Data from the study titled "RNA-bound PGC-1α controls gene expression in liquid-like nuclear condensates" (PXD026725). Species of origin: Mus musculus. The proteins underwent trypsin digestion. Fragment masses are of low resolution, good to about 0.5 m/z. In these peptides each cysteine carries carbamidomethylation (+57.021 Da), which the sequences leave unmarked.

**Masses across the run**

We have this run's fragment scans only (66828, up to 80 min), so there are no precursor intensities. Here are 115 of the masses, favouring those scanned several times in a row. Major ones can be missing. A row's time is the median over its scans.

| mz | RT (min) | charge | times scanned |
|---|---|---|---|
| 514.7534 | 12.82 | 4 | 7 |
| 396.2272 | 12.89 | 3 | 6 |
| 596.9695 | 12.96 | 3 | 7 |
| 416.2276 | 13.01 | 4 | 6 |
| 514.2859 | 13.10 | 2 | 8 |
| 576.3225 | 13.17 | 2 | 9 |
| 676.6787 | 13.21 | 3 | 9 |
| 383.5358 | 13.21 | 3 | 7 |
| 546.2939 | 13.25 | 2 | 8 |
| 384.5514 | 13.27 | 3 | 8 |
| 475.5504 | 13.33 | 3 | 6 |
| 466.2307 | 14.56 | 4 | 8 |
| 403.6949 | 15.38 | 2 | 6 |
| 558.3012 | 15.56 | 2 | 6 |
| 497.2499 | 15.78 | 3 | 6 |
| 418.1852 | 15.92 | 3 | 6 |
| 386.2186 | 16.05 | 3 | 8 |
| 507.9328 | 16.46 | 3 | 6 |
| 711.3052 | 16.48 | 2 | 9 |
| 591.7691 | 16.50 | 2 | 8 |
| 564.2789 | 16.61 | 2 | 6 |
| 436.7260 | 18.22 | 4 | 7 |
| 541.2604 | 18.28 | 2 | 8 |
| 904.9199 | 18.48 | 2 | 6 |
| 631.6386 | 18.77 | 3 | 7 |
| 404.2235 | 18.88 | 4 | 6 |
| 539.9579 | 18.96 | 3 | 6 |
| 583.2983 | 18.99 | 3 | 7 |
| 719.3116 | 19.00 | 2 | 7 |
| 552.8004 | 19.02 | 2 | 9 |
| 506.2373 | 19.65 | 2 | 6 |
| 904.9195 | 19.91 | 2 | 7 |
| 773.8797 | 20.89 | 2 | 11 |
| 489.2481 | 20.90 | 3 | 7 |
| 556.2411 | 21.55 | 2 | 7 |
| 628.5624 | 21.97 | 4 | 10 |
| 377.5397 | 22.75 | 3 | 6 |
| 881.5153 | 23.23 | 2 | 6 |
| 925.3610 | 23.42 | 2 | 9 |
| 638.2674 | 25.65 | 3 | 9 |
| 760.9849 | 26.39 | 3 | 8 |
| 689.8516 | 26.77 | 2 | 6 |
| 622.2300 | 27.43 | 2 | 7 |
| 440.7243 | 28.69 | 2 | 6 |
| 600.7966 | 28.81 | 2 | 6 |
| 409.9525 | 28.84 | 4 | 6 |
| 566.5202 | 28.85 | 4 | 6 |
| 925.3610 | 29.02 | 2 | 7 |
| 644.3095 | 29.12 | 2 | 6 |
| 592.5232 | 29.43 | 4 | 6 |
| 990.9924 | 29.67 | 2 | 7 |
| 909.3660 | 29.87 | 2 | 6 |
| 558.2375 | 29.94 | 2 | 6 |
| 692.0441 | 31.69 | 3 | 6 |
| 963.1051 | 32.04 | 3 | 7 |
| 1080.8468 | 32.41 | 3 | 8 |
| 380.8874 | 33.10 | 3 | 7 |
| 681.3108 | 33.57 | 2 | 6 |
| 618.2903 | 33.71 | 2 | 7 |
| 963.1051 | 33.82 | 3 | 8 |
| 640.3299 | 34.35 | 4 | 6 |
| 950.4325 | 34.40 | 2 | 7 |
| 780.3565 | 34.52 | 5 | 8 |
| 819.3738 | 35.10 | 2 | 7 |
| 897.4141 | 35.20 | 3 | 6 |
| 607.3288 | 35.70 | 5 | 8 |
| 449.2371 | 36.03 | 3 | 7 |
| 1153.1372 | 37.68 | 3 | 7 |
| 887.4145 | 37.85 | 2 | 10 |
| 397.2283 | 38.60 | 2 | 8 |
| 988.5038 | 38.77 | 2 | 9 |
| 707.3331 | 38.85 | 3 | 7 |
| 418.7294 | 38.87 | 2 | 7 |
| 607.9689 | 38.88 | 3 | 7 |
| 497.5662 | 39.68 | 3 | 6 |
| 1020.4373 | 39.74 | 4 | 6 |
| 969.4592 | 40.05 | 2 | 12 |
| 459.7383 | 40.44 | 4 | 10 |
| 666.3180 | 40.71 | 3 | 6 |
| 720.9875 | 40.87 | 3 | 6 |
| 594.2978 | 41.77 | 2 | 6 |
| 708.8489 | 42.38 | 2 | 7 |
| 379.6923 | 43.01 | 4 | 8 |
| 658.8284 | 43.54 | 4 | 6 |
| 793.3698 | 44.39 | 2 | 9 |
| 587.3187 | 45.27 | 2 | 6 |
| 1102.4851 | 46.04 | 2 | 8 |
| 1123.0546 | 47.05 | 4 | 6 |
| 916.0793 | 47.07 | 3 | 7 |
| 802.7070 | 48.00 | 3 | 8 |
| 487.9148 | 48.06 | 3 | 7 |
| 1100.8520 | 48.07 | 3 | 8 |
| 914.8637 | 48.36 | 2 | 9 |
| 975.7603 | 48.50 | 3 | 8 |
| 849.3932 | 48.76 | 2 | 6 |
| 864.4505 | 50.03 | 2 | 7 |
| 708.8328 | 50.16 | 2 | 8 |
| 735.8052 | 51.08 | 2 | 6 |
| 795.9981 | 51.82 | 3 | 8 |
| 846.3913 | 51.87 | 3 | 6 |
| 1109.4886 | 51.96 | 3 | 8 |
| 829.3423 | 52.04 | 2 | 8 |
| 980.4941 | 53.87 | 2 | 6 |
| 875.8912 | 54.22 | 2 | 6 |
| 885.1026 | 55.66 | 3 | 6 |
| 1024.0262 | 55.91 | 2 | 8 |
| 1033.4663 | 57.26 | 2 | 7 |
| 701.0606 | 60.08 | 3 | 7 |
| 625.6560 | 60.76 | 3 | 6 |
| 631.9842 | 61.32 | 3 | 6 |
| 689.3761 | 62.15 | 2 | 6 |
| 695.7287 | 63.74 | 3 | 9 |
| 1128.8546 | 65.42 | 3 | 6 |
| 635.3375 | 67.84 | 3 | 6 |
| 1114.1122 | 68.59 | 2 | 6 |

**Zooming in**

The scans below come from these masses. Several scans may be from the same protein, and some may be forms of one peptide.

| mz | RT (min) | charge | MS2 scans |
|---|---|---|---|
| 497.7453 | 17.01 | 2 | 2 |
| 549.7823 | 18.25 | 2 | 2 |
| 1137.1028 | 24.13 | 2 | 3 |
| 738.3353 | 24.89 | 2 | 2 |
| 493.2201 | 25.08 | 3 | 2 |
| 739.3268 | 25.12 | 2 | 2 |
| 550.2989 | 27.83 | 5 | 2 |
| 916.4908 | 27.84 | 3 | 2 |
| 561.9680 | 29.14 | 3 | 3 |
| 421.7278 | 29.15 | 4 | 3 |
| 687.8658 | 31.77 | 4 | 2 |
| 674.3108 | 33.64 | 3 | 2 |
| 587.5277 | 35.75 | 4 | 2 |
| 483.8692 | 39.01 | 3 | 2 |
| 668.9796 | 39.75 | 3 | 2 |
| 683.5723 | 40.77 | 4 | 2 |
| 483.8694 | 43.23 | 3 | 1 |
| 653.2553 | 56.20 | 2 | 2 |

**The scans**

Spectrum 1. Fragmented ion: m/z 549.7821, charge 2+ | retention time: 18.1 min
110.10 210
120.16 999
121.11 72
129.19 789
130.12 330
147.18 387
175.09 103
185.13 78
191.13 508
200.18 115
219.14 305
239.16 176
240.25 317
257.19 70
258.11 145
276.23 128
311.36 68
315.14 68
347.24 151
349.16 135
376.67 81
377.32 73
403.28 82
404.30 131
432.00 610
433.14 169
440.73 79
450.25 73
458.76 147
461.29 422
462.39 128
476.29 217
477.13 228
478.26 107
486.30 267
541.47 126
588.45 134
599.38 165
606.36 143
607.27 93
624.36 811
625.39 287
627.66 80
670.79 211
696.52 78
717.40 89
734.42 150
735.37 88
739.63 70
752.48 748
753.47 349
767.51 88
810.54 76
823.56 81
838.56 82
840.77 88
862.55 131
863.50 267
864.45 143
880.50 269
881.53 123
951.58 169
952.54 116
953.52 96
Leading candidate: FAQKYGGAEK (99%)
Assigned peaks: 147.18 -> y1 +K, 276.23 -> y2 +E, 404.30 -> y4 +GA, 461.29 -> y5 +G, 624.36 -> y6 +Y, 752.48 -> y7 +K, 880.50 -> y8 +Q, 440.73 -> y8(2+), 951.58 -> y9 +A, 476.29 -> y9(2+), 219.14 -> b2 +FA, 823.56 -> b8, 129.19 -> y1-H2O, 606.36 -> y6-H2O, 862.55 -> y8-H2O, 863.50 -> y8-NH3, 191.13 -> a2, 347.24 -> b3 or y3, 734.42 -> b7-H2O or y7-H2O, 462.39 -> y5 13C, 625.39 -> y6 13C, 753.47 -> y7 13C, 864.45 -> y8-NH3 13C, 881.53 -> y8 13C

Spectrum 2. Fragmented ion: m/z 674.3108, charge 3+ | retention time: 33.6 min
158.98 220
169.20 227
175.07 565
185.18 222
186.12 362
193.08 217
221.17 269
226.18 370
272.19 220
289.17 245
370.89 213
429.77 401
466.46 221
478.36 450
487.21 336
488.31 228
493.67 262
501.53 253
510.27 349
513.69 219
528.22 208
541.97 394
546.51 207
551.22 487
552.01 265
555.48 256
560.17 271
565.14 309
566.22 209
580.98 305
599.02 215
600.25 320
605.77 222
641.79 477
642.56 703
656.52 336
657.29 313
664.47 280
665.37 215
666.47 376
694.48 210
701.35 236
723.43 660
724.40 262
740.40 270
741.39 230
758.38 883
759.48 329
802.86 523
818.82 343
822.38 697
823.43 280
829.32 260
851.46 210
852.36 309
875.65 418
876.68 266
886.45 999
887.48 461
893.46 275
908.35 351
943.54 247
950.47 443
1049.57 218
Leading candidate: YGPKGYGYGQGAGTLNM(ox)DR (99%)
Assigned peaks: 175.07 -> y1 +R, 551.22 -> y4 +NM(ox)D, 664.47 -> y5 +L, 822.38 -> y7 +GT, 893.46 -> y8 +A, 950.47 -> y9 +G, 852.36 -> y16(2+), 221.17 -> b2 +YG, 666.47 -> b6, 723.43 -> b7 +G, 886.45 -> b8 +Y, 943.54 -> b9 +G, 565.14 -> b11(2+) +QG, 600.25 -> b12(2+) +A, 272.19 -> y2-H2O, 193.08 -> a2, 724.40 -> b7 13C, 823.43 -> y7 13C, 887.48 -> b8 13C

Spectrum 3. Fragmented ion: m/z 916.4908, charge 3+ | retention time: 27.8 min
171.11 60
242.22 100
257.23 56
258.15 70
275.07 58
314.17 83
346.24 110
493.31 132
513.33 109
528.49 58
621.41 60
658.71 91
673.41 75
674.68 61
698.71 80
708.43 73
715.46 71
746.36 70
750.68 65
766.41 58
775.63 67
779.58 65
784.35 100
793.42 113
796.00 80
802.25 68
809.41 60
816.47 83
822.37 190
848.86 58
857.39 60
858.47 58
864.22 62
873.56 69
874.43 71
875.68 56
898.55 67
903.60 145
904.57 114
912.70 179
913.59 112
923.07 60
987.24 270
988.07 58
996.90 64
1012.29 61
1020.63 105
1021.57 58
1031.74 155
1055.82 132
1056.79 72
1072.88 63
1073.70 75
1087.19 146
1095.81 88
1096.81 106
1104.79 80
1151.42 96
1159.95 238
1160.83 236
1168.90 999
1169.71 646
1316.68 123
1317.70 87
Leading candidate: LGIKPESAQPHRPTTNPNTSKFAQK (99%)
Assigned peaks: 275.07 -> y2 +QK, 346.24 -> y3 +A, 493.31 -> y4 +F, 809.41 -> y7 +TSK, 864.22 -> y15(2+), 912.70 -> y16(2+) +P, 1168.90 -> y21(2+), 822.37 -> y22(3+) +K, 171.11 -> b2 +LG, 257.23 -> y2-H2O, 258.15 -> y2-NH3, 903.60 -> y16-H2O(2+), 1020.63 -> y9 or b19(2+), 1159.95 -> y21-H2O(2+) or y21-NH3(2+)

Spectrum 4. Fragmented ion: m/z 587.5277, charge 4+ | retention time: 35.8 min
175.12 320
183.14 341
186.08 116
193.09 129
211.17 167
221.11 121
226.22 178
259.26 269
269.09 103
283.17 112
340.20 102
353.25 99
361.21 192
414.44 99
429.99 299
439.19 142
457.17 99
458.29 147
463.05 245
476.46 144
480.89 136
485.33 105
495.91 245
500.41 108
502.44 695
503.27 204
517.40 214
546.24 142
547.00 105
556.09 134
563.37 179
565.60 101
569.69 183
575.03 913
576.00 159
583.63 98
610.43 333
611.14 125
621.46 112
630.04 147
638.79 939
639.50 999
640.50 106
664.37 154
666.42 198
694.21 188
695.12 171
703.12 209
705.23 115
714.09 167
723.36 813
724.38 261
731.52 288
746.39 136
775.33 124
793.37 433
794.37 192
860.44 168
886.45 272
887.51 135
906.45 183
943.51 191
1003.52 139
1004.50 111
Relative to scan 2, the neutral mass is about 326.17 Da heavier. Recurring here: scan 2's b2, b6, b7, b8, b9 and y1.
Leading candidate: YGPKGYGYGQGAGTLNMDRGER (99%)
Assigned peaks: 175.12 -> y1 +R, 361.21 -> y3 +GE, 517.40 -> y4 +R, 259.26 -> y4(2+), 439.19 -> y7(2+) +NMD, 495.91 -> y8(2+) +L, 575.03 -> y10(2+) +GT, 610.43 -> y11(2+) +A, 638.79 -> y12(2+) +G, 703.12 -> y13(2+) +Q, 731.52 -> y14(2+) +G, 221.11 -> b2 +YG, 666.42 -> b6, 723.36 -> b7 +G, 886.45 -> b8 +Y, 943.51 -> b9 +G, 793.37 -> b16(2+), 746.39 -> y6-NH3, 860.44 -> y7-NH3, 485.33 -> b5-H2O, 193.09 -> a2, 724.38 -> b7 13C, 887.51 -> b8 13C

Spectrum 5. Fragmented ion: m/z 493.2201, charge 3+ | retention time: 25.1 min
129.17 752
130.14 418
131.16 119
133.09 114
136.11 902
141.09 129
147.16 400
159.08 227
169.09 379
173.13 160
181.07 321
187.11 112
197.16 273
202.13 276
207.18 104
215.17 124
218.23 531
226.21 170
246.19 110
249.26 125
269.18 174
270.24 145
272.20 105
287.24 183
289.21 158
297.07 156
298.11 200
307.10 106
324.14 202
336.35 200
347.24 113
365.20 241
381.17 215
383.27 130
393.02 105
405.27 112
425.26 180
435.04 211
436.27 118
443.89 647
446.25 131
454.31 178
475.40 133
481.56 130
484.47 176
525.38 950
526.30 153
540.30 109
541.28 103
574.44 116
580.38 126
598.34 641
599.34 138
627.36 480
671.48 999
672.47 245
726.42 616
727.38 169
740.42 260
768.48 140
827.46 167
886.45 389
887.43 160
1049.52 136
Leading candidate: EGEIYCKGCYAK (99%)
Assigned peaks: 147.16 -> y1 +K, 218.23 -> y2 +A, 381.17 -> y3 +Y, 541.28 -> y4 +C, 598.34 -> y5 +G, 726.42 -> y6 +K, 886.45 -> y7 +C, 443.89 -> y7(2+), 1049.52 -> y8 +Y, 525.38 -> y8(2+), 187.11 -> b2 +EG, 129.17 -> y1-H2O, 169.09 -> b2-H2O, 298.11 -> b3-H2O, 540.30 -> b9-H2O(2+), 159.08 -> a2, 136.11 -> imm Y, 599.34 -> y5 13C, 727.38 -> y6 13C, 887.43 -> y7 13C

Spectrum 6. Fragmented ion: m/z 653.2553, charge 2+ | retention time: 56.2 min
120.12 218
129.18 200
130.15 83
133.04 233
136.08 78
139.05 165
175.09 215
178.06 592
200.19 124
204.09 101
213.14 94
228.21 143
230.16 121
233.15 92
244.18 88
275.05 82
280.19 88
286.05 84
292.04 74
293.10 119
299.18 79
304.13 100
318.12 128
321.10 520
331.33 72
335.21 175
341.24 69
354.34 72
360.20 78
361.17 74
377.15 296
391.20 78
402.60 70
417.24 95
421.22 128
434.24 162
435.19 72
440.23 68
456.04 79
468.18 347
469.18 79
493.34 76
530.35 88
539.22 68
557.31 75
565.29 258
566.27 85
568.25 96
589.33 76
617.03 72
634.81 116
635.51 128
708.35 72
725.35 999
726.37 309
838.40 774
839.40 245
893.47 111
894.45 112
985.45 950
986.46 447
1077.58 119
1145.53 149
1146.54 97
Leading candidate: CCFLCMVCR (99%)
Assigned peaks: 175.09 -> y1 +R, 335.21 -> y2 +C, 434.24 -> y3 +V, 565.29 -> y4 +M, 725.35 -> y5 +C, 838.40 -> y6 +L, 985.45 -> y7 +F, 493.34 -> y7(2+), 1145.53 -> y8 +C, 321.10 -> b2 +CC, 468.18 -> b3 +F, 318.12 -> y2-NH3, 417.24 -> y3-NH3, 708.35 -> y5-NH3, 133.04 -> a1, 293.10 -> a2, 440.23 -> a3, 120.12 -> imm F, 469.18 -> b3 13C, 566.27 -> y4 13C, 726.37 -> y5 13C, 839.40 -> y6 13C, 986.46 -> y7 13C, 1146.54 -> y8 13C

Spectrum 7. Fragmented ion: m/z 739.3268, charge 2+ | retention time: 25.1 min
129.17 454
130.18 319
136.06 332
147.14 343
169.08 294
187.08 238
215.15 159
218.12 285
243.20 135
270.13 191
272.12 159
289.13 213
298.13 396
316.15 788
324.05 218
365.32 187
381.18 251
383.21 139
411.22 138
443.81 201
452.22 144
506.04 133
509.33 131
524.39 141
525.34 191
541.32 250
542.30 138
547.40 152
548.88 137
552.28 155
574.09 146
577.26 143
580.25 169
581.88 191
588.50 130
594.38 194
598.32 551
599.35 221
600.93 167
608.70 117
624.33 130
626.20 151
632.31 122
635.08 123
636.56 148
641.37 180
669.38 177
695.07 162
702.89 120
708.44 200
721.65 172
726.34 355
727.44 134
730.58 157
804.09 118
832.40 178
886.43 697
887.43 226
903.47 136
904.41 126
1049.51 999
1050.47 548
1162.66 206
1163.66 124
Same neutral mass as scan 5, in a different charge state and at about the same time. Recurring here: scan 5's y3, y4, y5, y6, y7, y7(2+), y8 and y8(2+).
Leading candidate: EGEIYCKGCYAK (99%)
Assigned peaks: 147.14 -> y1 +K, 218.12 -> y2 +A, 381.18 -> y3 +Y, 541.32 -> y4 +C, 598.32 -> y5 +G, 726.34 -> y6 +K, 886.43 -> y7 +C, 443.81 -> y7(2+), 1049.51 -> y8 +Y, 525.34 -> y8(2+), 1162.66 -> y9 +I, 581.88 -> y9(2+), 187.08 -> b2 +EG, 316.15 -> b3 +E, 129.17 -> y1-H2O, 580.25 -> y5-H2O, 169.08 -> b2-H2O, 298.13 -> b3-H2O, 411.22 -> b4-H2O, 730.58 -> p-H2O(2+), 136.06 -> imm Y, 599.35 -> y5 13C, 727.44 -> y6 13C, 887.43 -> y7 13C, 1050.47 -> y8 13C, 1163.66 -> y9 13C

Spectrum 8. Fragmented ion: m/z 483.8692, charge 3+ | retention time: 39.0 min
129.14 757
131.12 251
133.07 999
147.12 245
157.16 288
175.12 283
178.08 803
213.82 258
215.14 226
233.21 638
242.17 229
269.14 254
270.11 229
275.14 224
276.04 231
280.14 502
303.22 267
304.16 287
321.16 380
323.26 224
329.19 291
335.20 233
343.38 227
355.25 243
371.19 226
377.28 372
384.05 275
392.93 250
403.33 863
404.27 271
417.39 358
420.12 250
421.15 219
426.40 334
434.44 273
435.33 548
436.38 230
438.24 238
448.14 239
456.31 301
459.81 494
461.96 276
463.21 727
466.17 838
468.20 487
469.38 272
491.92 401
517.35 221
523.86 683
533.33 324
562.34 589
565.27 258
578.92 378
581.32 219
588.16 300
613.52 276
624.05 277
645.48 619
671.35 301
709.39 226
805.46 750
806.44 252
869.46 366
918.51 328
Relative to scan 6, this peptide measures about 144.09 Da heavier. The peaks in common include that scan's b2 and b3. Moved by the same mass: scan 6's y4 to 709.39 (y5 here), y5 to 869.46 (y6 here).
Leading candidate: CCFLCM(ox)VCRK (99%)
Assigned peaks: 147.12 -> y1 +K, 303.22 -> y2 +R, 463.21 -> y3 +C, 562.34 -> y4 +V, 709.39 -> y5 +M(ox), 355.25 -> y5(2+), 869.46 -> y6 +C, 435.33 -> y6(2+), 491.92 -> y7(2+) +L, 377.28 -> y8(3+) +F, 645.48 -> y9(2+) +C, 321.16 -> b2 +CC, 468.20 -> b3 +F, 581.32 -> b4 +L, 371.19 -> b5(2+) +C, 129.14 -> y1-H2O, 133.07 -> a1, 565.27 -> y8(2+) or b8-H2O(2+)

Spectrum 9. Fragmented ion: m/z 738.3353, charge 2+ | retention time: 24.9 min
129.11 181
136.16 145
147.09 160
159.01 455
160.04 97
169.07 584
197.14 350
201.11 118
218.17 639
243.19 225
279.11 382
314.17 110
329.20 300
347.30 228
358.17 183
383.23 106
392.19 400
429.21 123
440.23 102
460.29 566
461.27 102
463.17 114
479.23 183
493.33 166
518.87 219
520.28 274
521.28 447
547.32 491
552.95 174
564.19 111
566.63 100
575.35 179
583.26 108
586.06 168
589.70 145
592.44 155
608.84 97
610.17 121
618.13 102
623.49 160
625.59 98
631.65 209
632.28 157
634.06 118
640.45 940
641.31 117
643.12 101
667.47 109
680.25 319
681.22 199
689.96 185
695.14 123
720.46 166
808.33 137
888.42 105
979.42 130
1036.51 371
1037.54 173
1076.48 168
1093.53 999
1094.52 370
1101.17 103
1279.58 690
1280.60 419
Leading candidate: PVWGGGNKCGACGR (99%)
Assigned peaks: 392.19 -> y3 +CGR, 463.17 -> y4 +A, 520.28 -> y5 +G, 680.25 -> y6 +C, 808.33 -> y7 +K, 979.42 -> y9 +GN, 1036.51 -> y10 +G, 518.87 -> y10(2+), 1093.53 -> y11 +G, 547.32 -> y11(2+), 1279.58 -> y12 +W, 640.45 -> y12(2+), 689.96 -> y13(2+) +V, 197.14 -> b2 +PV, 383.23 -> b3 +W, 440.23 -> b4 +G, 1076.48 -> y11-NH3, 479.23 -> b5-H2O, 169.07 -> a2, 159.01 -> imm W, 1037.54 -> y10 13C, 1094.52 -> y11 13C, 1280.60 -> y12 13C

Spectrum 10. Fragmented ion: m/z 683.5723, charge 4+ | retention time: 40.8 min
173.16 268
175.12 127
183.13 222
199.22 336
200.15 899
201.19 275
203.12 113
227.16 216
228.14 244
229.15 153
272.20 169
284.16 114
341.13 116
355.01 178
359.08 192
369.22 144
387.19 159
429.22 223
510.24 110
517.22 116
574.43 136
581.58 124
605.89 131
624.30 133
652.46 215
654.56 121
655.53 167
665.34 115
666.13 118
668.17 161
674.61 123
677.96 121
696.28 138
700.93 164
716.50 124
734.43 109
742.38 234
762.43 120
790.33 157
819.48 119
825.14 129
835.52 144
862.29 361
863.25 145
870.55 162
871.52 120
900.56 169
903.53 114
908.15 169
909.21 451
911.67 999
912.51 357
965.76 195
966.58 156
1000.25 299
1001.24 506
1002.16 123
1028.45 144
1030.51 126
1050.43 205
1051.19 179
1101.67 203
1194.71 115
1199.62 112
Leading candidate: NLDSTTVAIHDEEIYCKSCYGKK (99%)
Assigned peaks: 742.38 -> y6, 870.55 -> y7 +K, 1030.51 -> y8 +C, 909.21 -> y14(2+), 965.76 -> y15(2+) +I, 1001.24 -> y16(2+) +A, 1050.43 -> y17(2+) +V, 700.93 -> y17(3+), 228.14 -> b2 +NL, 200.15 -> a2

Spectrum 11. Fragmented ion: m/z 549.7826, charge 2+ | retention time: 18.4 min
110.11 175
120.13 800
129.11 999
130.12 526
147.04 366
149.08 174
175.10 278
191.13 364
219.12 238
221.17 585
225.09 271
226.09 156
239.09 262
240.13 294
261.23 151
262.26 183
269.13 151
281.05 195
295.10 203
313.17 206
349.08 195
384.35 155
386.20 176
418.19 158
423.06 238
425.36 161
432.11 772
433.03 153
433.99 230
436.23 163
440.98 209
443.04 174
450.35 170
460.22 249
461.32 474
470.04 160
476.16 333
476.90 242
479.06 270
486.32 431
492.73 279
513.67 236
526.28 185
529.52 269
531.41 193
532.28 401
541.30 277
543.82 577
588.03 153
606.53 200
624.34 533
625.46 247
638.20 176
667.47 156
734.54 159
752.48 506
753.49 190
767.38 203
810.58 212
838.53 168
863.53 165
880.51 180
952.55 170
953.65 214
The same precursor as scan 1 and at about the same time. The peaks in common include that scan's b2, y1, y5, y6, y7, y8 and y8(2+).
Leading candidate: FAQKYGGAEK (99%)
Assigned peaks: 147.04 -> y1 +K, 461.32 -> y5, 624.34 -> y6 +Y, 752.48 -> y7 +K, 880.51 -> y8 +Q, 440.98 -> y8(2+), 219.12 -> b2 +FA, 952.55 -> b9, 129.11 -> y1-H2O, 863.53 -> y8-NH3, 191.13 -> a2, 667.47 -> a6, 625.46 -> y6 13C, 753.49 -> y7 13C

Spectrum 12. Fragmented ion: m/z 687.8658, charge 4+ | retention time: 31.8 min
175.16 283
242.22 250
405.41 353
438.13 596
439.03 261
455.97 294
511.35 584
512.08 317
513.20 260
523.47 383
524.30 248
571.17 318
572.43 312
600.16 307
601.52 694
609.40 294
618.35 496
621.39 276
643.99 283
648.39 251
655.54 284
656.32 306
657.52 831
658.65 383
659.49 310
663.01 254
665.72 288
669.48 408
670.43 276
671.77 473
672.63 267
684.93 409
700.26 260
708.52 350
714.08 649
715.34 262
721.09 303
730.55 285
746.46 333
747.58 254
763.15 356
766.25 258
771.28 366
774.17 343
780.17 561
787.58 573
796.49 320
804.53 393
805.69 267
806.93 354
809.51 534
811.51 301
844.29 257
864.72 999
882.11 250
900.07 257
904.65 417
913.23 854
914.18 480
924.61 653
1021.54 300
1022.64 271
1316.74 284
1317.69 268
Leading candidate: LGIKPESAQPHRPTTNPN(deam)TSKFAQK (95%)
Assigned peaks: 621.39 -> y5, 708.52 -> y6 +S, 809.51 -> y7 +T, 405.41 -> y7(2+), 669.48 -> y12(2+), 780.17 -> y21(3+), 511.35 -> b10(2+) or y9(2+), 609.40 -> y16(3+) or b17(3+), 864.72 -> y15(2+) or b16(2+), 913.23 -> y16(2+) or b17(2+), 924.61 -> y8 or b9

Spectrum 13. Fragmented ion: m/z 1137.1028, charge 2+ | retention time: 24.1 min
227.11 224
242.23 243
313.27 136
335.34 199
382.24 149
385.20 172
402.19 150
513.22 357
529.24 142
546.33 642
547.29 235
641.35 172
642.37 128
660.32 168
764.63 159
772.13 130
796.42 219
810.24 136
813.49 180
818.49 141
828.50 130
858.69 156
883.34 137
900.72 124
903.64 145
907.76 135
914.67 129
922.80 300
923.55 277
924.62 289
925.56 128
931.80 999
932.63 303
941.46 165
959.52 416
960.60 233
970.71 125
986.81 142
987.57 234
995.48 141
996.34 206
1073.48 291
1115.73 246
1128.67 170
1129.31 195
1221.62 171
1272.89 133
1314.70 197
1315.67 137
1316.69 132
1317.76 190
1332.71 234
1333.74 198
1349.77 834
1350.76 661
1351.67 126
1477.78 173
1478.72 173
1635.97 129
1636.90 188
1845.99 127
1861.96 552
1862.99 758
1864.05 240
Leading candidate: LGIKPESAQPHRPTTNPNTSK (99%)
Assigned peaks: 335.34 -> y3 +TSK, 546.33 -> y5 +PN, 660.32 -> y6 +N, 959.52 -> y9 +PTT, 1115.73 -> y10 +R, 1349.77 -> y12 +PH, 1477.78 -> y13 +Q, 1635.97 -> y15 +SA, 818.49 -> y15(2+), 1861.96 -> y17 +PE, 931.80 -> y17(2+), 995.48 -> y18(2+) +K, 796.42 -> b8, 924.62 -> b9 +Q, 1314.70 -> b12 +PHR, 529.24 -> y5-NH3, 941.46 -> y9-H2O, 1332.71 -> y12-NH3, 922.80 -> y17-H2O(2+), 547.29 -> y5 13C, 925.56 -> b9 13C, 960.60 -> y9 13C, 1315.67 -> b12 13C, 1333.74 -> y12-NH3 13C, 1350.76 -> y12 13C, 1478.72 -> y13 13C, 1862.99 -> y17 13C

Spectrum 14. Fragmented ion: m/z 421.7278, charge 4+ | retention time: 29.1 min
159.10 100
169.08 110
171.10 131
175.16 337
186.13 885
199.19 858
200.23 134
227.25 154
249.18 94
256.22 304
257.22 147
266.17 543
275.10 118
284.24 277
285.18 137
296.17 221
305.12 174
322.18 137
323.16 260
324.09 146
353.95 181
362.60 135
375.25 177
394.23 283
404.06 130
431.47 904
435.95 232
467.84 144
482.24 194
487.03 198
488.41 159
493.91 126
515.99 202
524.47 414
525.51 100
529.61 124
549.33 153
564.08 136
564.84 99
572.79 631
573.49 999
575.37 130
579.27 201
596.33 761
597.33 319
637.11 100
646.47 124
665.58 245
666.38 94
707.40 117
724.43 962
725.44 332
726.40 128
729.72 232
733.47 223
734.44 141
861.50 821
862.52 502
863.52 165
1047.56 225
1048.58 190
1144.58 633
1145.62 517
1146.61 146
Leading candidate: IIGAGKPWHKNCFR (99%)
Assigned peaks: 175.16 -> y1 +R, 322.18 -> y2 +F, 482.24 -> y3 +C, 596.33 -> y4 +N, 724.43 -> y5 +K, 861.50 -> y6 +H, 431.47 -> y6(2+), 1047.56 -> y7 +W, 524.47 -> y7(2+), 1144.58 -> y8 +P, 572.79 -> y8(2+), 637.11 -> y9(2+) +K, 665.58 -> y10(2+) +G, 467.84 -> y11(3+) +A, 729.72 -> y12(2+) +G, 227.25 -> b2 +II, 284.24 -> b3 +G, 579.27 -> y4-NH3, 707.40 -> y5-NH3, 394.23 -> b5-H2O, 199.19 -> a2, 256.22 -> a3, 159.10 -> imm W, 597.33 -> y4 13C, 725.44 -> y5 13C, 862.52 -> y6 13C, 1048.58 -> y7 13C, 1145.62 -> y8 13C

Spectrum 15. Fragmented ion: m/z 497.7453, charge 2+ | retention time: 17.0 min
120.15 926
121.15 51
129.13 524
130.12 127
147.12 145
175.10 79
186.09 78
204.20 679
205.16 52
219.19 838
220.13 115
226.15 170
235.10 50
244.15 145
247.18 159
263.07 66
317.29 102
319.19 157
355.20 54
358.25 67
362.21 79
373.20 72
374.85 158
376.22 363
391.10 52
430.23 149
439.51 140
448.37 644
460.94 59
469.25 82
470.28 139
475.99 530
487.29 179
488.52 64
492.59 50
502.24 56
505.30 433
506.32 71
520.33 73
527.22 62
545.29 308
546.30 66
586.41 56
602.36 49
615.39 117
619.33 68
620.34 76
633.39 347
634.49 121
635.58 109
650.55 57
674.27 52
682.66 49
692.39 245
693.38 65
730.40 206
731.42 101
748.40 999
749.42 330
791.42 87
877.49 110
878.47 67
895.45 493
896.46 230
Leading candidate: FVEEQNTK (50%) / VFEEQNTK (10%)
Assigned peaks (first sequence): 147.12 -> y1 +K, 362.21 -> y3 +NT, 619.33 -> y5 +EQ, 748.40 -> y6 +E, 374.85 -> y6(2+), 247.18 -> b2 +FV, 376.22 -> b3 +E, 505.30 -> b4 +E, 633.39 -> b5 +Q, 129.13 -> y1-H2O, 602.36 -> y5-NH3, 358.25 -> b3-H2O, 487.29 -> b4-H2O, 615.39 -> b5-H2O, 219.19 -> a2, 730.40 -> y6-H2O or b6-NH3, 506.32 -> b4 13C, 634.49 -> b5 13C, 749.42 -> y6 13C

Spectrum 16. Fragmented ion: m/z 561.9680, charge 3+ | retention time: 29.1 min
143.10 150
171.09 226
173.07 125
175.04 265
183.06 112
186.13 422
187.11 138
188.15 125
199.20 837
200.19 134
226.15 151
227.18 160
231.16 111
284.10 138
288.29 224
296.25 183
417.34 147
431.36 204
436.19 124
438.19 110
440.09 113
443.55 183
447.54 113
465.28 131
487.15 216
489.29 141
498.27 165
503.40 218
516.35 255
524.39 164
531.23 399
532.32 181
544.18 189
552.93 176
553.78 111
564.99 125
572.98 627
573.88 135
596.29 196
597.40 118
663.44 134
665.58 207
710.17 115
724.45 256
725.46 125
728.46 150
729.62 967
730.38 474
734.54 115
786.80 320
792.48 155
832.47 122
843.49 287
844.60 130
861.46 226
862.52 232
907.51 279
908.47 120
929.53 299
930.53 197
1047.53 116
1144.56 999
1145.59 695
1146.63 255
The same neutral mass as scan 14, in a different charge state and at about the same time. The peaks in common include scan 14's y5, y6, y6(2+), y7, y8, y8(2+), y10(2+) and y12(2+).
Leading candidate: IIGAGKPWHKNCFR (99%)
Assigned peaks: 175.04 -> y1 +R, 596.29 -> y4 +NCF, 724.45 -> y5 +K, 861.46 -> y6 +H, 431.36 -> y6(2+), 1047.53 -> y7 +W, 1144.56 -> y8 +P, 572.98 -> y8(2+), 665.58 -> y10(2+) +GK, 729.62 -> y12(2+) +GA, 227.18 -> b2 +II, 284.10 -> b3 +G, 465.28 -> y3-NH3, 843.49 -> y6-H2O, 199.20 -> a2, 524.39 -> y7(2+) or y13(3+), 725.46 -> y5 13C, 844.60 -> y6-H2O 13C, 1145.59 -> y8 13C

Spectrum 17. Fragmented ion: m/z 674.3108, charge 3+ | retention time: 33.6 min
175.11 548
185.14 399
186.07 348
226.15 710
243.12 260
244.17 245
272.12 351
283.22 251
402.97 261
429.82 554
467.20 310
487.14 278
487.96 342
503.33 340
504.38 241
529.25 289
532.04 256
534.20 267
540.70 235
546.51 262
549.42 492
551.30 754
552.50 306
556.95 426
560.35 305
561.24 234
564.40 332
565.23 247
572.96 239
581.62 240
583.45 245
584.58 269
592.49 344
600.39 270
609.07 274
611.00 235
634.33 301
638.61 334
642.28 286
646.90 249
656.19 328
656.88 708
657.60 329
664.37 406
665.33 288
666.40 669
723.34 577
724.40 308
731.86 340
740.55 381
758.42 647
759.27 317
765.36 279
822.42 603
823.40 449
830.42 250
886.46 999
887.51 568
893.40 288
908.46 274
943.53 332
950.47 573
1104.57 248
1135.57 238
Same precursor as scan 2 and at about the same time. Shared peaks include scan 2's b9, b12(2+), y1, y4, y5, y7, y8 and y9.
Leading candidate: YGPKGYGYGQGAGTLNM(ox)DR (99%)
Assigned peaks: 175.11 -> y1 +R, 551.30 -> y4 +NM(ox)D, 664.37 -> y5 +L, 765.36 -> y6 +T, 822.42 -> y7 +G, 893.40 -> y8 +A, 950.47 -> y9 +G, 1135.57 -> y11 +GQ, 503.33 -> b5, 666.40 -> b6 +Y, 723.34 -> b7 +G, 886.46 -> b8 +Y, 943.53 -> b9 +G, 600.39 -> b12(2+) +QGA, 534.20 -> y4-NH3, 552.50 -> y4 13C, 724.40 -> b7 13C, 887.51 -> b8 13C

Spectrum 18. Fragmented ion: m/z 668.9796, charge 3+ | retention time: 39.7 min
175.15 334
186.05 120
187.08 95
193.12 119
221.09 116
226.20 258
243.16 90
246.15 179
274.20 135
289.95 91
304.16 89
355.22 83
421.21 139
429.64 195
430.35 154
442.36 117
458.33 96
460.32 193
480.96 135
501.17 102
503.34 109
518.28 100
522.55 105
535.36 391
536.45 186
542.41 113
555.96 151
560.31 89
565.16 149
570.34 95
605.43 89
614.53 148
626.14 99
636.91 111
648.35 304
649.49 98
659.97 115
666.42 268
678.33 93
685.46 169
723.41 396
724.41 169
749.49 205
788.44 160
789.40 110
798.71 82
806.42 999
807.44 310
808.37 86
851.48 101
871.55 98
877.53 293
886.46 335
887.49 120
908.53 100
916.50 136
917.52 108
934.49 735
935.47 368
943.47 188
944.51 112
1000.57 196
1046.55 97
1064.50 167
Compared with scan 2, this peptide measures about 15.99 Da lighter. Recurring here: scan 2's b2, b6, b7, b8, b9 and y1. Shifted by that mass: scan 2's y4 to 535.36, y5 to 648.35, y7 to 806.42, y8 to 877.53, y9 to 934.49.
Leading candidate: YGPKGYGYGQGAGTLNMDR (99%)
Assigned peaks: 175.15 -> y1 +R, 421.21 -> y3 +MD, 535.36 -> y4 +N, 648.35 -> y5 +L, 749.49 -> y6 +T, 806.42 -> y7 +G, 877.53 -> y8 +A, 934.49 -> y9 +G, 560.31 -> y11(2+) +GQ, 221.09 -> b2 +YG, 503.34 -> b5 +PKG, 666.42 -> b6 +Y, 723.41 -> b7 +G, 886.46 -> b8 +Y, 943.47 -> b9 +G, 518.28 -> y4-NH3, 788.44 -> y7-H2O, 555.96 -> b11-H2O(2+), 193.12 -> a2, 649.49 -> y5 13C, 724.41 -> b7 13C, 807.44 -> y7 13C, 887.49 -> b8 13C, 935.47 -> y9 13C, 944.51 -> b9 13C

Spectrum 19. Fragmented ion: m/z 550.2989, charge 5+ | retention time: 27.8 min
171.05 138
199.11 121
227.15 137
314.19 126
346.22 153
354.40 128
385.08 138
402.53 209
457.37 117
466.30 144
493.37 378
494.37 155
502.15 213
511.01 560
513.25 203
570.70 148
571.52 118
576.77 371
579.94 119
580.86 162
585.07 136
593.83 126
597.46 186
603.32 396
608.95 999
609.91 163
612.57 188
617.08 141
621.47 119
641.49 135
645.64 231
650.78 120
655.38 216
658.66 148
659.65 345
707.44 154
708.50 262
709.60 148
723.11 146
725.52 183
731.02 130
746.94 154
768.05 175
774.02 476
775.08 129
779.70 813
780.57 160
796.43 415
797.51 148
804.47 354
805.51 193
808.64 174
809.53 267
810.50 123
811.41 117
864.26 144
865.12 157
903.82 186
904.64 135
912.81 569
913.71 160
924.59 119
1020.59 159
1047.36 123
The same neutral mass as scan 3, at another charge and at about the same time. Shared peaks include scan 3's y3, y4, y7, y15(2+) and y16(2+).
Leading candidate: LGIKPESAQPHRPTTNPNTSKFAQK (99%)
Assigned peaks: 346.22 -> y3 +AQK, 493.37 -> y4 +F, 621.47 -> y5 +K, 708.50 -> y6 +S, 809.53 -> y7 +T, 1020.59 -> y9 +PN, 511.01 -> y9(2+), 864.26 -> y15(2+), 912.81 -> y16(2+) +P, 608.95 -> y16(3+), 779.70 -> y21(3+), 725.52 -> b7, 796.43 -> b8 +A, 924.59 -> b9 +Q, 579.94 -> b11(2+) +PH, 707.44 -> b7-H2O, 576.77 -> b16(3+) or y15(3+), 494.37 -> y4 13C, 709.60 -> y6 13C, 797.51 -> b8 13C, 810.50 -> y7 13C

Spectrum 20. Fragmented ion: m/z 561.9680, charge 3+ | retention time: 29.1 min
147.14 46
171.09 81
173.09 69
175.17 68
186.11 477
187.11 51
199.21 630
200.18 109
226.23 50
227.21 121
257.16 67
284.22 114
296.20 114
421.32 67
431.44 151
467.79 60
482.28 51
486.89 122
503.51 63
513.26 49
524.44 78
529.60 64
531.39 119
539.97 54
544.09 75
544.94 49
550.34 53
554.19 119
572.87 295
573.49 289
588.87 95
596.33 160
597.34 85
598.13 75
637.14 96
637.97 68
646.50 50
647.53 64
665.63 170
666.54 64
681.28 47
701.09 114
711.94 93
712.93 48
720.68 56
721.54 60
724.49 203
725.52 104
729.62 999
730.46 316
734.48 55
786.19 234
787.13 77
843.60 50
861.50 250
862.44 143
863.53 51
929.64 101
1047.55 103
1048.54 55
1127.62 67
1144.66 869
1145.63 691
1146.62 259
The same precursor as scan 16 and at about the same time. Shared peaks include scan 16's y5, y6, y6(2+), y7, y8, y8(2+), y10(2+) and y12(2+).
Leading candidate: IIGAGKPWHKNCFR (99%)
Assigned peaks: 175.17 -> y1 +R, 482.28 -> y3 +CF, 596.33 -> y4 +N, 724.49 -> y5 +K, 861.50 -> y6 +H, 431.44 -> y6(2+), 1047.55 -> y7 +W, 1144.66 -> y8 +P, 572.87 -> y8(2+), 637.14 -> y9(2+) +K, 665.63 -> y10(2+) +G, 701.09 -> y11(2+) +A, 729.62 -> y12(2+) +G, 486.89 -> y12(3+), 786.19 -> y13(2+) +I, 227.21 -> b2 +II, 284.22 -> b3 +G, 1127.62 -> y8-NH3, 199.21 -> a2, 725.52 -> y5 13C, 862.44 -> y6 13C, 1048.54 -> y7 13C, 1145.63 -> y8 13C

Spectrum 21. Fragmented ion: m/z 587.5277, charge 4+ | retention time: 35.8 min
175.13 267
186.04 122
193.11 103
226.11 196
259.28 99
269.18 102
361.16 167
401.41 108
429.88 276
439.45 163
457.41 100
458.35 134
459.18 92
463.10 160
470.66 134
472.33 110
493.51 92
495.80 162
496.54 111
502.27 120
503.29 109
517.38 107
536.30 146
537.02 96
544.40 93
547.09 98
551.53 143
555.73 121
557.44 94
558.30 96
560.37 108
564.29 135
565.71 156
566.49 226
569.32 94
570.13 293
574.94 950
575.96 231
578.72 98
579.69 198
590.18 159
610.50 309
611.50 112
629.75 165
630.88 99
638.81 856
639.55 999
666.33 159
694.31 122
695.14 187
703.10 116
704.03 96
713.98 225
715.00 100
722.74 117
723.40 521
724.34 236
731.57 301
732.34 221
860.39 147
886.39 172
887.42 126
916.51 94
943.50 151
Same precursor as scan 4 and at about the same time. The peaks in common include that scan's y3, y4, y4(2+), y10(2+), y11(2+), y12(2+), y13(2+) and y14(2+).
Leading candidate: YGPKGYGYGQGAGTLNMDRGER (99%)
Assigned peaks: 175.13 -> y1 +R, 361.16 -> y3 +GE, 517.38 -> y4 +R, 259.28 -> y4(2+), 574.94 -> y10(2+), 610.50 -> y11(2+) +A, 638.81 -> y12(2+) +G, 703.10 -> y13(2+) +Q, 731.57 -> y14(2+) +G, 666.33 -> b6, 723.40 -> b7 +G, 886.39 -> b8 +Y, 943.50 -> b9 +G, 472.33 -> b9(2+), 860.39 -> y7-NH3, 193.11 -> a2, 724.34 -> b7 13C

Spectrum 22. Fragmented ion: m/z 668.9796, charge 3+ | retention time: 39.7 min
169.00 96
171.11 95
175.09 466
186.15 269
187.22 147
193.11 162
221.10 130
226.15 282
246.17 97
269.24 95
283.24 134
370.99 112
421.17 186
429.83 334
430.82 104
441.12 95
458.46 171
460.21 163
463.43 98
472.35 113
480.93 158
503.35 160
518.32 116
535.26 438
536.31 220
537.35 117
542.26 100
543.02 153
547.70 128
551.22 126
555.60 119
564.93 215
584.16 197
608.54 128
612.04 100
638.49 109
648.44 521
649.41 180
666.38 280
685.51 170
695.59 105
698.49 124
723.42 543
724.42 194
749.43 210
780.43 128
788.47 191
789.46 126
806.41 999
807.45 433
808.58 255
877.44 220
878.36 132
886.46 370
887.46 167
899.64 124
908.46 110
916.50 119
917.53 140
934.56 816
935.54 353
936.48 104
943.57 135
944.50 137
Same precursor as scan 18 and at about the same time. The peaks in common include that scan's y1, y3, y4, y5, y6, y7, y8 and y9.
Leading candidate: YGPKGYGYGQGAGTLNMDR (99%)
Assigned peaks: 175.09 -> y1 +R, 421.17 -> y3 +MD, 535.26 -> y4 +N, 648.44 -> y5 +L, 749.43 -> y6 +T, 806.41 -> y7 +G, 877.44 -> y8 +A, 934.56 -> y9 +G, 780.43 -> y15(2+), 221.10 -> b2 +YG, 503.35 -> b5 +PKG, 666.38 -> b6 +Y, 723.42 -> b7 +G, 886.46 -> b8 +Y, 943.57 -> b9 +G, 472.35 -> b9(2+), 564.93 -> b11(2+) +QG, 463.43 -> b9-H2O(2+), 193.11 -> a2, 649.41 -> y5 13C, 724.42 -> b7 13C, 807.45 -> y7 13C, 878.36 -> y8 13C, 887.46 -> b8 13C, 935.54 -> y9 13C

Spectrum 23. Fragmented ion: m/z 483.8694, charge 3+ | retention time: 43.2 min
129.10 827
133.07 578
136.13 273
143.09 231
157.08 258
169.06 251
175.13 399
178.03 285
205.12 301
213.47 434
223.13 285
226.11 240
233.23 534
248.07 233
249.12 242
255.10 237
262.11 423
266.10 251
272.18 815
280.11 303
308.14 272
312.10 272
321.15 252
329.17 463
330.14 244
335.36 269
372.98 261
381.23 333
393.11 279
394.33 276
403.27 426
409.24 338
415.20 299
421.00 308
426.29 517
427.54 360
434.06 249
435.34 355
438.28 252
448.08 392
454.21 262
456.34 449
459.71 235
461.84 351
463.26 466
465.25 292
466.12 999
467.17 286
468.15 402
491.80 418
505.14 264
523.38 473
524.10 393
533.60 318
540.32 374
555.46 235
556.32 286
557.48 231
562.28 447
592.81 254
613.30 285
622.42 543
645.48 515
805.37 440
Same precursor as scan 8, but 4 min later. Recurring here: scan 8's b2, b3, y3, y4, y6(2+), y7(2+) and y9(2+).
Leading candidate: CCFLCM(ox)VCRK (90%)
Assigned peaks: 463.26 -> y3 +CRK, 562.28 -> y4 +V, 435.34 -> y6(2+) +CM(ox), 491.80 -> y7(2+) +L, 645.48 -> y9(2+) +CF, 321.15 -> b2 +CC, 468.15 -> b3 +F, 129.10 -> y1-H2O, 133.07 -> a1

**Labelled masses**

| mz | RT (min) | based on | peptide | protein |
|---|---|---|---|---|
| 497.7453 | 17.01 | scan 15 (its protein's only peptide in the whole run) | FVEEQNTK (uncertain) | Syap1, if the peptide is right (rests on one peptide) |
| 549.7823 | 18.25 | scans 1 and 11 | FAQKYGGAEK | Csrp2 |
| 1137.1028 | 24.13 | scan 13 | LGIKPESAQPHRPTTNPNTSK | Csrp2 |
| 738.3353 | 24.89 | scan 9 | PVWGGGNKCGACGR | Csrp2 |
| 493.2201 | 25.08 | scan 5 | EGEIYCKGCYAK | Csrp2 |
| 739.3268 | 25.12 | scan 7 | EGEIYCKGCYAK | Csrp2 |
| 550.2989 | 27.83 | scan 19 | LGIKPESAQPHRPTTNPNTSKFAQK | Csrp2 |
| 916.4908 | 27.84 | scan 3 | LGIKPESAQPHRPTTNPNTSKFAQK | Csrp2 |
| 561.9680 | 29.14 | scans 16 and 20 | IIGAGKPWHKNCFR | Csrp2 |
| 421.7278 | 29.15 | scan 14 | IIGAGKPWHKNCFR | Csrp2 |
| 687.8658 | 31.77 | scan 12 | LGIKPESAQPHRPTTNPN(deam)TSKFAQK | Csrp2 |
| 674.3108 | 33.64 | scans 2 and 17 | YGPKGYGYGQGAGTLNM(ox)DR | Csrp2 |
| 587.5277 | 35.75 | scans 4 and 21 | YGPKGYGYGQGAGTLNMDRGER | Csrp2 |
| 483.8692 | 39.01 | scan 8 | CCFLCM(ox)VCRK | Csrp2 |
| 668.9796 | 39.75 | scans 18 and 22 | YGPKGYGYGQGAGTLNMDR | Csrp2 |
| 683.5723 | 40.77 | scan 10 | NLDSTTVAIHDEEIYCKSCYGKK | Csrp2 |
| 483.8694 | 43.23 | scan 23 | CCFLCM(ox)VCRK | Csrp2 |
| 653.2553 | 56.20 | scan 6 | CCFLCMVCR | Csrp2 |

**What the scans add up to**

- Scans 1, 2, 3, 4, 5, 6, 7, 8, 9, 10, 11, 12, 13, 14, 16, 17, 18, 19, 20, 21, 22 and 23: 11 peptides of Cysteine and glycine-rich protein 2 (Csrp2, P97314). These scans cover residues 2-15, 33-118, 132-145 and 162-173 of its 193 residues.